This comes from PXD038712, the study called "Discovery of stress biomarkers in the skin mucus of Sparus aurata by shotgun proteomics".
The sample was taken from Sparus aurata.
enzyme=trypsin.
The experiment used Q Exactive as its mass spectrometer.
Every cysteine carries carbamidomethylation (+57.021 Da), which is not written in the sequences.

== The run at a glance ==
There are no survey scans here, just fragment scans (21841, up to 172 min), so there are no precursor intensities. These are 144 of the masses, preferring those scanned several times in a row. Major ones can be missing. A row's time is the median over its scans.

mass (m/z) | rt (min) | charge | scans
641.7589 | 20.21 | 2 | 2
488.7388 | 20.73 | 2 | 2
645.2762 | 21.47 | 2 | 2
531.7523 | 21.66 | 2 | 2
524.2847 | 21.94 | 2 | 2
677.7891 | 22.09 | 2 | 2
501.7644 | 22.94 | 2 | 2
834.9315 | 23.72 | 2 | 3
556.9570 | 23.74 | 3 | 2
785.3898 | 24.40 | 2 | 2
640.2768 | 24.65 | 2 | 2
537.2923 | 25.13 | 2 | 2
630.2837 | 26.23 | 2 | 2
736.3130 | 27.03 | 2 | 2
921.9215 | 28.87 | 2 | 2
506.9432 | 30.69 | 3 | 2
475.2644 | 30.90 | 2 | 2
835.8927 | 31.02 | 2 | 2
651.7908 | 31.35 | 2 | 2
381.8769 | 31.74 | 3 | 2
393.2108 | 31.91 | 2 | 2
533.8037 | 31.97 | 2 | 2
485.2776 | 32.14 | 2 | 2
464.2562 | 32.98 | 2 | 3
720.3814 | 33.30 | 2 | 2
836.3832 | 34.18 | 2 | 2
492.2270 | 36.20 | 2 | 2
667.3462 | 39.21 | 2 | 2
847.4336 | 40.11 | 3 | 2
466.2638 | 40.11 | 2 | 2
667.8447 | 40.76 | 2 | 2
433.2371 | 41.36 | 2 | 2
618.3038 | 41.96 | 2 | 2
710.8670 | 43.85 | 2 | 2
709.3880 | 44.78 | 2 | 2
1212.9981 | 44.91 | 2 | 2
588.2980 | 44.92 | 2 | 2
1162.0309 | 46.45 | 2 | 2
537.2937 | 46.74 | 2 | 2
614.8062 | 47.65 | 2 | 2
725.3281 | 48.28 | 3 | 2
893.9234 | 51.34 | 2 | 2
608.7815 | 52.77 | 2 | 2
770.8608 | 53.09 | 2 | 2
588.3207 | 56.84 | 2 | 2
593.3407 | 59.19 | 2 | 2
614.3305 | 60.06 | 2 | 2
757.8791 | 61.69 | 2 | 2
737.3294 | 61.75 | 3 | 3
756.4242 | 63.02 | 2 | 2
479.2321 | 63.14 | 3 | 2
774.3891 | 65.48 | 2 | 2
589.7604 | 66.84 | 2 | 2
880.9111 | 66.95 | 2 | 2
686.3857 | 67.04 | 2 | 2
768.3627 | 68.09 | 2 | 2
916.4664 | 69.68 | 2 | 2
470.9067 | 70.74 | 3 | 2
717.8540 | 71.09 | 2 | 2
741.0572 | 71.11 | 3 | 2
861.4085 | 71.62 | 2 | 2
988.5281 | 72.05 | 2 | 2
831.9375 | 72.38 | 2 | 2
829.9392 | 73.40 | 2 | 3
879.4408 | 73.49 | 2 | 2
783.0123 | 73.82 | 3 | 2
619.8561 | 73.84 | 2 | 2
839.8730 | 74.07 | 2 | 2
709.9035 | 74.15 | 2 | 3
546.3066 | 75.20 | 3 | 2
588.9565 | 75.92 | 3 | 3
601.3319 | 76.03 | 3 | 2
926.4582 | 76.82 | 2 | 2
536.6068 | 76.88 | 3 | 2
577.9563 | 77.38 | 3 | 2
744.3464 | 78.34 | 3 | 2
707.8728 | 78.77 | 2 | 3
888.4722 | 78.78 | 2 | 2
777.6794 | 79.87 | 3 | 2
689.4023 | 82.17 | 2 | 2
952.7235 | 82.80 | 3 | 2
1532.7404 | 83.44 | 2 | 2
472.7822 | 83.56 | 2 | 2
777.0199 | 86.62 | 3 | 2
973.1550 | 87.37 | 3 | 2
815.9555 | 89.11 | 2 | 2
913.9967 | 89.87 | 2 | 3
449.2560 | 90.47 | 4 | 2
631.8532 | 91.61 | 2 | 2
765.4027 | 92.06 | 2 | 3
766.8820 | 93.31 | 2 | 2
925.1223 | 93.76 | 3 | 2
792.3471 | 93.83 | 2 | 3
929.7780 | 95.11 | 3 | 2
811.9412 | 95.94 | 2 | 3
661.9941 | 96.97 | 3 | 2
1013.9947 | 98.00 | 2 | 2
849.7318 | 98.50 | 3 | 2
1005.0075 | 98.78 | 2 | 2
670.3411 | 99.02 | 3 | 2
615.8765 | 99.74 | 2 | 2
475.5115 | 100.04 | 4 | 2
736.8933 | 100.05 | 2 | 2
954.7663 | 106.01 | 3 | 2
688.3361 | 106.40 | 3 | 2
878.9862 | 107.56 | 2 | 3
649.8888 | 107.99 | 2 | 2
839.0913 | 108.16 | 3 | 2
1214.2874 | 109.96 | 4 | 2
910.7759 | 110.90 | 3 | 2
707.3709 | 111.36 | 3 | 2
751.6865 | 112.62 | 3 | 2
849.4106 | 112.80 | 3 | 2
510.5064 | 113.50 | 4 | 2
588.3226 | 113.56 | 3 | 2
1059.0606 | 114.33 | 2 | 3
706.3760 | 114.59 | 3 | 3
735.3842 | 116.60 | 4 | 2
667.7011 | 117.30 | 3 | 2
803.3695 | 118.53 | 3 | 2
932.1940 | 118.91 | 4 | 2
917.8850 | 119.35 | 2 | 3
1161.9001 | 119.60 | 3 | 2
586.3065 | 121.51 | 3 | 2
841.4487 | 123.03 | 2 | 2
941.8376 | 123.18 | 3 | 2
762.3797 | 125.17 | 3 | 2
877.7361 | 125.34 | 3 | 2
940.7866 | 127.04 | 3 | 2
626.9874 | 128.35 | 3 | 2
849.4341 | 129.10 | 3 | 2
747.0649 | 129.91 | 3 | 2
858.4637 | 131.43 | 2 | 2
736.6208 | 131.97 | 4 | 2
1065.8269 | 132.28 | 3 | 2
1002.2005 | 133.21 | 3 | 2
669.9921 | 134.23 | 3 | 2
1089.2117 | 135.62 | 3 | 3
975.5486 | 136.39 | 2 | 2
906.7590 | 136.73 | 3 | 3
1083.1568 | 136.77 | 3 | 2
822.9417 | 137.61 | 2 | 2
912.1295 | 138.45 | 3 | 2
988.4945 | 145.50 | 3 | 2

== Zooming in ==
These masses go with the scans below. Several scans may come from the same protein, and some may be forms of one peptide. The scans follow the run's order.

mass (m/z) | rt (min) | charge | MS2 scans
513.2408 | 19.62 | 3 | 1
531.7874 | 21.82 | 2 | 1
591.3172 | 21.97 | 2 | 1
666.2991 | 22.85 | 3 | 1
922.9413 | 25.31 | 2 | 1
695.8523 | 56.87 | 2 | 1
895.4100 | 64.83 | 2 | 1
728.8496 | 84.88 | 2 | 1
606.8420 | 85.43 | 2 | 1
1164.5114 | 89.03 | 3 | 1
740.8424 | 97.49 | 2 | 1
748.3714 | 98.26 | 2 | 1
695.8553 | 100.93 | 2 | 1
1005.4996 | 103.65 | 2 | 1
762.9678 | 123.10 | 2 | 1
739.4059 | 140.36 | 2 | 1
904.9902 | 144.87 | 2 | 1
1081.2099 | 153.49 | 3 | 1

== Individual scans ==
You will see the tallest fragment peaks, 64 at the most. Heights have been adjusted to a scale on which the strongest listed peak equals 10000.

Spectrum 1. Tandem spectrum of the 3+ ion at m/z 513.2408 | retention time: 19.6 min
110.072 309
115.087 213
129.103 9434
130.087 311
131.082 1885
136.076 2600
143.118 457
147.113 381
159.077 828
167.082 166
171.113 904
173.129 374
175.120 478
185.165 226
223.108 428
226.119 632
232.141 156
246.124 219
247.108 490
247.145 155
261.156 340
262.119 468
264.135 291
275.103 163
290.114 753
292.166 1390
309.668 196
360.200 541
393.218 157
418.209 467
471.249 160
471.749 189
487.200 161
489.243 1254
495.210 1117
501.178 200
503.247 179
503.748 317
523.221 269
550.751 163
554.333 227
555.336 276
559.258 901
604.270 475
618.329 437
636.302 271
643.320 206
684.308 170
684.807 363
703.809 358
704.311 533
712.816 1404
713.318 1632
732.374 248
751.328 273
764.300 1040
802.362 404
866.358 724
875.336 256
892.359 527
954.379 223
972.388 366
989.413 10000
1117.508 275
First choice: IGSYKPQCDEQGR (99%)
Identified fragments: 175.120 [y1], 232.141 [y2], 360.200 [y3], 489.243 [y4], 604.270 [y5], 764.300 [y6], 892.359 [y7], 989.413 [y8], 495.210 [y8 2+], 1117.508 [y9], 559.258 [y9 2+], 684.308 [y11 2+], 712.816 [y12 2+], 171.113 [b2], 875.336 [y7-NH3], 972.388 [y8-NH3], 703.809 [y12-H2O 2+], 143.118 [a2], 226.119 [int(PQ)], 292.166 [int(YK)], 501.178 [int(PQCD)], 136.076 [Imm-Y], 704.311 [y12-H2O 2+ isotope], 713.318 [y12 2+ isotope]
Likely also present: SADDLM(ox)DNK/2 at m/z 512.72, with 147.113 [y1], 159.077 [b2], 261.156 [y2], 523.221 [y4], 636.302 [y5], 751.328 [y6], 866.358 [y7]

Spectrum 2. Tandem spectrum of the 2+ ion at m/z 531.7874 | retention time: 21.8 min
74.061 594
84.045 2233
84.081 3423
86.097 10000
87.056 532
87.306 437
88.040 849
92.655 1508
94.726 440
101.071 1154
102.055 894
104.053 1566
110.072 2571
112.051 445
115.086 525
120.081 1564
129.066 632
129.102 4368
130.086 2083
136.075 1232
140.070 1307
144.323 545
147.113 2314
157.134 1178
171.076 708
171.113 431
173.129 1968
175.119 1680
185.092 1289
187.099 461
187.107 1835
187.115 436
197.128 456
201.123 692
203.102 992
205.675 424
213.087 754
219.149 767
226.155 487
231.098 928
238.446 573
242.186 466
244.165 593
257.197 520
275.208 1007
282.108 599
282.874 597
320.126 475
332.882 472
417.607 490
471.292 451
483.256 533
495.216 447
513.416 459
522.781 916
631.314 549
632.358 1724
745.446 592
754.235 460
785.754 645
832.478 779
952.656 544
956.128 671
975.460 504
First choice: ETSLDEIKK (98%)
Identified fragments: 147.113 [y1], 275.208 [y2], 632.358 [y5], 745.446 [y6], 832.478 [y7], 231.098 [b2], 129.102 [y1-H2O], 130.086 [y1-NH3], 257.197 [y2-H2O], 213.087 [b2-H2O], 102.055 [a1], 203.102 [a2], 522.781 [precursor-H2O 2+], 74.061 [Imm-T], 84.045 [Imm-E-H2O], 84.081 [Imm-K-NH3], 86.097 [Imm-L/I], 88.040 [Imm-D]

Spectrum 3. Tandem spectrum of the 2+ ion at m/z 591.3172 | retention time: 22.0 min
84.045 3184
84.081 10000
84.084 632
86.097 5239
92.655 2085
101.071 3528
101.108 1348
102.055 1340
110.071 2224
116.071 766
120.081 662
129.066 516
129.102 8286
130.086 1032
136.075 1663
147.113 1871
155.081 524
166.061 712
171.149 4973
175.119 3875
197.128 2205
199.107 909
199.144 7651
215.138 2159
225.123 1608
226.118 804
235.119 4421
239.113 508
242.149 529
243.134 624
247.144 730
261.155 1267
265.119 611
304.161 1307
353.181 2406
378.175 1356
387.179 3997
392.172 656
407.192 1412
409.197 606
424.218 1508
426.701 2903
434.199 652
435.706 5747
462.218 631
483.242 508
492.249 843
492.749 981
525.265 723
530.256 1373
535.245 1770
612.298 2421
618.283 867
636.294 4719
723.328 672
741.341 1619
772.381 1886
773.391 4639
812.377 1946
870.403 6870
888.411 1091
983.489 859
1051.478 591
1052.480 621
First choice: VVLPHTTGSDR (99%)
Identified fragments: 175.119 [y1], 434.199 [y4], 535.245 [y5], 636.294 [y6], 387.179 [y7 2+], 870.403 [y8], 435.706 [y8 2+], 983.489 [y9], 492.249 [y9 2+], 199.144 [b2], 618.283 [y6-H2O], 378.175 [y7-H2O 2+], 426.701 [y8-H2O 2+], 483.242 [y9-H2O 2+], 171.149 [a2], 235.119 [int(PH)], 239.113 [int(HT)], 86.097 [Imm-L/I], 110.071 [Imm-H], 492.749 [y9 2+ isotope]
Likely also present: ELQAESTYNK/2 at m/z 591.79, with 147.113 [y1], 243.134 [b2], 261.155 [y2], 424.218 [y3], 525.265 [y4], 612.298 [y5], 741.341 [y6], 812.377 [y7]

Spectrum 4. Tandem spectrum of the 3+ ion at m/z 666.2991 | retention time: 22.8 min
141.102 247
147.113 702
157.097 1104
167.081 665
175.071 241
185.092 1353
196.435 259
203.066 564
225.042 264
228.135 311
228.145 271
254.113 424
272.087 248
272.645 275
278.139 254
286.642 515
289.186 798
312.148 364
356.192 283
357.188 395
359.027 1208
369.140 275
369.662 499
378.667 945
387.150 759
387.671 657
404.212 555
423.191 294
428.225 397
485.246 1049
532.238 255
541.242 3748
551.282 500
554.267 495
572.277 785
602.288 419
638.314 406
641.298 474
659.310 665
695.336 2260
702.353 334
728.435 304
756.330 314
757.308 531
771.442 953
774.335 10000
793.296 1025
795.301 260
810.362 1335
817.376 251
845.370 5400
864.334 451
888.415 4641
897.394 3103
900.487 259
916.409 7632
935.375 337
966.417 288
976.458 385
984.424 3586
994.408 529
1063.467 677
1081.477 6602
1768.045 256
First choice: RAEAGSSDAAPSSDGSFDAAK (75%)
Identified fragments: 147.113 [y1], 289.186 [y3], 404.212 [y4], 551.282 [y5], 638.314 [y6], 695.336 [y7], 810.362 [y8], 897.394 [y9], 984.424 [y10], 1081.477 [y11], 541.242 [y11 2+], 228.145 [b2], 357.188 [b3], 428.225 [b4], 485.246 [b5], 572.277 [b6], 286.642 [b6 2+], 659.310 [b7], 774.335 [b8], 387.671 [b8 2+], 845.370 [b9], 423.191 [b9 2+], 916.409 [b10], 966.417 [y10-H2O], 1063.467 [y11-H2O], 532.238 [y11-H2O 2+], 554.267 [b6-H2O], 641.298 [b7-H2O], 756.330 [b8-H2O], 757.308 [b8-NH3], 378.667 [b8-H2O 2+], 817.376 [a9], 888.415 [a10], 157.097 [int(PS-CO)], 167.081 [int(PS-H2O)], 175.071 [int(SS)], 185.092 [int(PS)], 203.066 [int(SD)], 387.150 [int(PSSD)]

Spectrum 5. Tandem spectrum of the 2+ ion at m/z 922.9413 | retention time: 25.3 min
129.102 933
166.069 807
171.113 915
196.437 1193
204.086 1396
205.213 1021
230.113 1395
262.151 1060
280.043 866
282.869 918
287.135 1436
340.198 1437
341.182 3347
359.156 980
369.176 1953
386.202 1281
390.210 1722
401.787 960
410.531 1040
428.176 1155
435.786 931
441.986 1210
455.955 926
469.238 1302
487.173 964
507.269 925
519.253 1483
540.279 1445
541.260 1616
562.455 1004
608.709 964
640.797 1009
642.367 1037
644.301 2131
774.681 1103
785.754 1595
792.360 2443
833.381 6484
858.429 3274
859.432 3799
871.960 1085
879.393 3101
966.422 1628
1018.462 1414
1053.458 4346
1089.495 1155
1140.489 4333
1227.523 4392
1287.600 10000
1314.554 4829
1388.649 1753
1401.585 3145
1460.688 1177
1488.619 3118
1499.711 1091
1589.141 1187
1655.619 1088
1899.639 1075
First choice: QTGVATPTAGQPQCEATK (90%)
Identified fragments: 833.381 [y7], 1018.462 [y9], 1089.495 [y10], 1287.600 [y12], 644.301 [y12 2+], 1388.649 [y13], 230.113 [b2], 287.135 [b3], 386.202 [b4], 129.102 [y1-H2O], 369.176 [b4-NH3], 540.279 [b6-H2O], 541.260 [b6-NH3]
Likely also present: VDGSSSSSSSSSSWEQSR/2 at m/z 923.89, with 262.151 [y2], 359.156 [b4], 390.210 [y3], 519.253 [y4], 792.360 [y6], 879.393 [y7], 966.422 [y8], 1053.458 [y9], 1140.489 [y10], 1227.523 [y11], 1314.554 [y12], 1401.585 [y13], 1488.619 [y14]

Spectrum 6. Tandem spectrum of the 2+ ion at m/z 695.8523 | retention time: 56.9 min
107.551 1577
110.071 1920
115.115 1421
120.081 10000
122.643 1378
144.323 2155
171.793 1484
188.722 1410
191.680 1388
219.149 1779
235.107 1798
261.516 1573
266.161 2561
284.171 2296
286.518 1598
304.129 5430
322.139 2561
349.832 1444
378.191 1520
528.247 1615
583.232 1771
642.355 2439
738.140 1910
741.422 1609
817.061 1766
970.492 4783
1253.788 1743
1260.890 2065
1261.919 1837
First choice: SSFVNDVTSAVHK (90%)
Identified fragments: 284.171 [y2], 642.355 [y6], 741.422 [y7], 970.492 [y9], 322.139 [b3], 266.161 [y2-H2O], 304.129 [b3-H2O], 235.107 [int(SF)], 110.071 [Imm-H], 120.081 [Imm-F]

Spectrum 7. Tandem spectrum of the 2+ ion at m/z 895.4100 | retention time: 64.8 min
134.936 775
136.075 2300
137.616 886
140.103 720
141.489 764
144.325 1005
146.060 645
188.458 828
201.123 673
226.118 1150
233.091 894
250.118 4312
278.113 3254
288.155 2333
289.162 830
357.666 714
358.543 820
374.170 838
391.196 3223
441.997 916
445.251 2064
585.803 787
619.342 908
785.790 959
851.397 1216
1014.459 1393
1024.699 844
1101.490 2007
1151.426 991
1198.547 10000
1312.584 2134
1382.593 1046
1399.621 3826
First choice: NYLSNPSYNYEGVNR (99%)
Identified fragments: 289.162 [y2], 445.251 [y4], 851.397 [y7], 1014.459 [y8], 1101.490 [y9], 1198.547 [y10], 1312.584 [y11], 1399.621 [y12], 278.113 [b2], 391.196 [b3], 1382.593 [y12-NH3], 374.170 [b3-NH3], 250.118 [a2], 201.123 [int(LS)], 136.075 [Imm-Y]

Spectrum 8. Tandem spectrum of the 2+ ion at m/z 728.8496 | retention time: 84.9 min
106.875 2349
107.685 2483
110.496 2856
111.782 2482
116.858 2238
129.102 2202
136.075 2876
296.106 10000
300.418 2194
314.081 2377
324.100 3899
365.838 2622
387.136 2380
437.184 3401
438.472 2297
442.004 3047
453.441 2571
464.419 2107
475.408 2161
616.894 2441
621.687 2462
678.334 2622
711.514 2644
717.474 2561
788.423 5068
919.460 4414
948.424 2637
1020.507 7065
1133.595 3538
First choice: CYLTMTQALEAR (90%)
Identified fragments: 788.423 [y7], 919.460 [y8], 1020.507 [y9], 1133.595 [y10], 324.100 [b2], 437.184 [b3], 296.106 [a2], 136.075 [Imm-Y]

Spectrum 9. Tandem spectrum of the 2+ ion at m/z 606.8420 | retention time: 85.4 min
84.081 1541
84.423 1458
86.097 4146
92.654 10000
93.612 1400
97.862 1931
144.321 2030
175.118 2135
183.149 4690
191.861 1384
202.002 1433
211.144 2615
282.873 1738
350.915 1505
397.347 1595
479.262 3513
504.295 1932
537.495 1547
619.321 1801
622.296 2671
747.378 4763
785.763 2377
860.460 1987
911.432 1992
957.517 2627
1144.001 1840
First choice: VGVPLQDVMVR (99%)
Identified fragments: 175.118 [y1], 504.295 [y4], 619.321 [y5], 747.378 [y6], 860.460 [y7], 957.517 [y8], 479.262 [y8 2+], 86.097 [Imm-L/I]

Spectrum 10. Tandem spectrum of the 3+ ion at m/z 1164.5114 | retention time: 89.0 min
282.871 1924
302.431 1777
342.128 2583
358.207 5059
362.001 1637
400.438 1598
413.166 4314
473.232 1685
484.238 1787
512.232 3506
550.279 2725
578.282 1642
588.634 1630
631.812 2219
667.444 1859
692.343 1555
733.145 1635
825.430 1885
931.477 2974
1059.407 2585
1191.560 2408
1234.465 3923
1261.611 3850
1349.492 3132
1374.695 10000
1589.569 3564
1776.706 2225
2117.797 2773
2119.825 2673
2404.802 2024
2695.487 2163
First choice: MLPHAPGVQMQAIPEDAVQEDSGDEEEDDPNK (90%)
Identified fragments: 358.207 [y3], 473.232 [y4], 1234.465 [y11], 1349.492 [y12], 1776.706 [y16], 1059.407 [y19 2+], 550.279 [b5], 931.477 [b9], 1261.611 [b12], 1374.695 [b13], 1589.569 [y14-NH3], 342.128 [int(PED)], 413.166 [int(PEDA)], 512.232 [int(PEDAV)]

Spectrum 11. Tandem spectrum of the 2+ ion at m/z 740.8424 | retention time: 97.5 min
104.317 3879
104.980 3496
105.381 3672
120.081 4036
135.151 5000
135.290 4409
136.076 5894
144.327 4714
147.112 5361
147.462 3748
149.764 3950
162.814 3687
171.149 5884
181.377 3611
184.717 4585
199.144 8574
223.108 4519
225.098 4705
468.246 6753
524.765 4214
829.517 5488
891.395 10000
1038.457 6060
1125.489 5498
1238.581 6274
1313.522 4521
First choice: QNLSFYEMSSFK (99%)
Identified fragments: 147.112 [y1], 468.246 [y4], 891.395 [y7], 1038.457 [y8], 1125.489 [y9], 1238.581 [y10], 225.098 [b2-H2O], 120.081 [Imm-F], 136.076 [Imm-Y]

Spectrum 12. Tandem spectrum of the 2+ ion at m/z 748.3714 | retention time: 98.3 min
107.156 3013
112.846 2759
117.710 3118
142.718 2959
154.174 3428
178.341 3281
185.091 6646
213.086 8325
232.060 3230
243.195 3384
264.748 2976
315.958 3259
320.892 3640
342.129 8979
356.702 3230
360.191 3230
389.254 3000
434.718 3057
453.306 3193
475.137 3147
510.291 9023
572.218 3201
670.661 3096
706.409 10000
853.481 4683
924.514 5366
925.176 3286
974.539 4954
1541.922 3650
First choice: DPETEAFPVYLSK (99%)
Identified fragments: 510.291 [y4], 706.409 [y6], 853.481 [y7], 924.514 [y8], 213.086 [b2], 342.129 [b3], 572.218 [b5], 185.091 [a2], 360.191 [int(PVY)]

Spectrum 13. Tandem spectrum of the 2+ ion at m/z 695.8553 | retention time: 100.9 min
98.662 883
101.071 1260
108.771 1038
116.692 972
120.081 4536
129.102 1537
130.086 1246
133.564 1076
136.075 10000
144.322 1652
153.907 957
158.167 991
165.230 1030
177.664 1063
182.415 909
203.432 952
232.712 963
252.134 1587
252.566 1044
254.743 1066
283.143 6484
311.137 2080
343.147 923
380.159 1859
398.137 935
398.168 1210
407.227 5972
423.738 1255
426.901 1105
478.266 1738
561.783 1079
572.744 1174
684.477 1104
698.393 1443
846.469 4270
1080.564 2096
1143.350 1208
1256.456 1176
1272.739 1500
First choice: YFSFPATVAPYK (90%)
Identified fragments: 407.227 [y3], 478.266 [y4], 846.469 [y8], 423.738 [y8 2+], 1080.564 [y10], 311.137 [b2], 398.168 [b3], 129.102 [y1-H2O], 130.086 [y1-NH3], 380.159 [b3-H2O], 283.143 [a2], 120.081 [Imm-F], 136.075 [Imm-Y]

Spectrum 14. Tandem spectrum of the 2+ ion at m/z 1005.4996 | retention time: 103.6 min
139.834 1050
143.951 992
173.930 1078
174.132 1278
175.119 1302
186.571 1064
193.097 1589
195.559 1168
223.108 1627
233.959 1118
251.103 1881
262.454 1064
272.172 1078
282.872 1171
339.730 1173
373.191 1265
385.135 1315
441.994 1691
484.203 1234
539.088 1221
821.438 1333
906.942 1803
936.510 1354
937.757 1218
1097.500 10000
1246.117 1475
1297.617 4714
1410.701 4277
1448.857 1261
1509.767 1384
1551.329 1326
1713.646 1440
First choice: not identified

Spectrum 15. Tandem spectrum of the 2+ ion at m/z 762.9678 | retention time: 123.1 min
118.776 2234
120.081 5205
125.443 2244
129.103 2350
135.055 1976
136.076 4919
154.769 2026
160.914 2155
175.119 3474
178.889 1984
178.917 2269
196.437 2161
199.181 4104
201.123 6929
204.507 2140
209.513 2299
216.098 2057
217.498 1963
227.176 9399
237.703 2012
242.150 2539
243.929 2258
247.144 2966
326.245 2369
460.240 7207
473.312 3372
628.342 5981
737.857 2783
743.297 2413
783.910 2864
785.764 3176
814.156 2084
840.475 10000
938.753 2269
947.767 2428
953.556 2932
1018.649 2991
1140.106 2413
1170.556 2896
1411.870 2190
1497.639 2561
First choice: ILVFVIPHQFIAK (99%)
Identified fragments: 840.475 [y7], 953.556 [y8], 227.176 [b2], 326.245 [b3], 473.312 [b4], 129.103 [y1-H2O], 201.123 [y2-NH3], 199.181 [a2], 120.081 [Imm-F]

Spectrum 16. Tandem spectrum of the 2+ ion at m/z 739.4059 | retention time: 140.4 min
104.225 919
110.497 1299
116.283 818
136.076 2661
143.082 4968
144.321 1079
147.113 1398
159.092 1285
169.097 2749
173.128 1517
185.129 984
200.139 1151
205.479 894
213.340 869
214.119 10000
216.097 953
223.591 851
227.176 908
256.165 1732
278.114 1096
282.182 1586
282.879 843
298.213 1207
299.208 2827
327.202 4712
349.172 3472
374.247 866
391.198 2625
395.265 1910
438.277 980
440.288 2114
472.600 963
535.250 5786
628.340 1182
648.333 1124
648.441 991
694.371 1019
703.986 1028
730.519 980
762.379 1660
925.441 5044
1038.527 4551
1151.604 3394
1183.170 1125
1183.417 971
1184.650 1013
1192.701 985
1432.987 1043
First choice: AAALLLYNLWSDK (99%)
Identified fragments: 147.113 [y1], 349.172 [y3], 535.250 [y4], 648.333 [y5], 762.379 [y6], 925.441 [y7], 1038.527 [y8], 1151.604 [y9], 143.082 [b2], 214.119 [b3], 327.202 [b4], 440.288 [b5], 299.208 [a4], 185.129 [int(AL)], 227.176 [int(LL)], 256.165 [int(AAL)], 278.114 [int(YN)], 298.213 [int(ALL)], 391.198 [int(LYN)], 136.076 [Imm-Y], 159.092 [Imm-W]

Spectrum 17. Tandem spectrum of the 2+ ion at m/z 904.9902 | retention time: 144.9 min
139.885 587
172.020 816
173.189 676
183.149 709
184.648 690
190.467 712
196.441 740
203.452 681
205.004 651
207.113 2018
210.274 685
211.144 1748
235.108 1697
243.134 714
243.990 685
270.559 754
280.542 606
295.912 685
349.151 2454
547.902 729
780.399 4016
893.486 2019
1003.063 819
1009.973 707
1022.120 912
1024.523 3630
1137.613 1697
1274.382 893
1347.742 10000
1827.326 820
First choice: SFNLPLLMLGGGGYTIR (90%)
Identified fragments: 780.399 [y8], 893.486 [y9], 1024.523 [y10], 1137.613 [y11], 1347.742 [y13], 235.108 [b2], 349.151 [b3], 207.113 [a2], 183.149 [int(LP-CO)], 211.144 [int(LP)]

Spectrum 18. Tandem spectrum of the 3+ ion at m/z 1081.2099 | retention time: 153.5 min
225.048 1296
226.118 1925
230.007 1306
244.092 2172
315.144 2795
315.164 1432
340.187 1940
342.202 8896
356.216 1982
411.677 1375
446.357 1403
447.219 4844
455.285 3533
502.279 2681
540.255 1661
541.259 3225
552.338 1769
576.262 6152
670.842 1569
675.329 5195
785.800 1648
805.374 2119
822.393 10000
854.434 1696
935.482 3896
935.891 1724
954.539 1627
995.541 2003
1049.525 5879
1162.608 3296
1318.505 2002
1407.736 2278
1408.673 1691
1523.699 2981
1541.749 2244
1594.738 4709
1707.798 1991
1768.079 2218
First choice: VLELPIENSPQWQLADDMLNLFVENEGK (99%)
Identified fragments: 447.219 [y4], 576.262 [y5], 675.329 [y6], 822.393 [y7], 935.482 [y8], 1049.525 [y9], 1162.608 [y10], 1408.673 [y12], 1523.699 [y13], 1594.738 [y14], 342.202 [b3], 455.285 [b4], 552.338 [b5], 995.541 [b9], 315.164 [y3-H2O], 805.374 [y7-NH3], 226.118 [int(PQ)], 244.092 [int(EN)], 315.144 [int(QW)], 340.187 [int(ELP)], 356.216 [int(LEL)], 540.255 [int(PQWQ)], 541.259 [int(PIENS)]

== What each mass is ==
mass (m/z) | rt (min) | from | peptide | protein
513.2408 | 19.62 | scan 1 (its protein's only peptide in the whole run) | IGSYKPQCDEQGR | cd74a (rests on one peptide)
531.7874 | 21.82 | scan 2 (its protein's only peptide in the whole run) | ETSLDEIKK | STMN1 (rests on one peptide)
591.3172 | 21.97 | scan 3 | VVLPHTTGSDR | PKP1
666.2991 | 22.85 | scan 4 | RAEAGSSDAAPSSDGSFDAAK (uncertain) | -
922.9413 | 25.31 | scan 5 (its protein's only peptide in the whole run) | QTGVATPTAGQPQCEATK | ARHGEF16 (rests on one peptide)
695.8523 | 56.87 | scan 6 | SSFVNDVTSAVHK | PKP1
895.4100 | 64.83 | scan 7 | NYLSNPSYNYEGVNR | DYNC1H1
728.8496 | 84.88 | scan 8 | CYLTMTQALEAR | DYNC1H1
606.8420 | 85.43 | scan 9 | VGVPLQDVMVR | DNPEP
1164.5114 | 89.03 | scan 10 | MLPHAPGVQMQAIPEDAVQEDSGDEEEDDPNK | HDAC1
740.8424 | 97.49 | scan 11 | QNLSFYEMSSFK | PLCD1
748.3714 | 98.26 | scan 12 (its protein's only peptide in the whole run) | DPETEAFPVYLSK | gnsb (rests on one peptide)
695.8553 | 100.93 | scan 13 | YFSFPATVAPYK | GARS1
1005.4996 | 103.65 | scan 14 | unassigned | -
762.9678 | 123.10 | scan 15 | ILVFVIPHQFIAK | Glycerol-3-phosphate dehydrogenase [NAD(+)] (A0A671WUQ5)
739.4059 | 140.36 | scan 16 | AAALLLYNLWSDK | PKP1
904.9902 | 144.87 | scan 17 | SFNLPLLMLGGGGYTIR | HDAC1
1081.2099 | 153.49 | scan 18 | VLELPIENSPQWQLADDMLNLFVENEGK | HSPA4

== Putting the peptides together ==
- Scans 3, 6 and 16: 3 peptides of Plakophilin 1b (PKP1, A0A671YUV4). These scans cover residues 408-418, 710-722 and 736-748 of its 754 residues.
- Scans 7 and 8: 2 peptides of Cytoplasmic dynein 1 heavy chain 1 (DYNC1H1, A0A671V6I0). These scans cover residues 1886-1897 and 3366-3380 of its 4640 residues.
- Scans 10 and 17: 2 peptides of Histone deacetylase 1 (HDAC1, A0A671WHX6). These scans cover residues 291-307 and 373-404 of its 490 residues.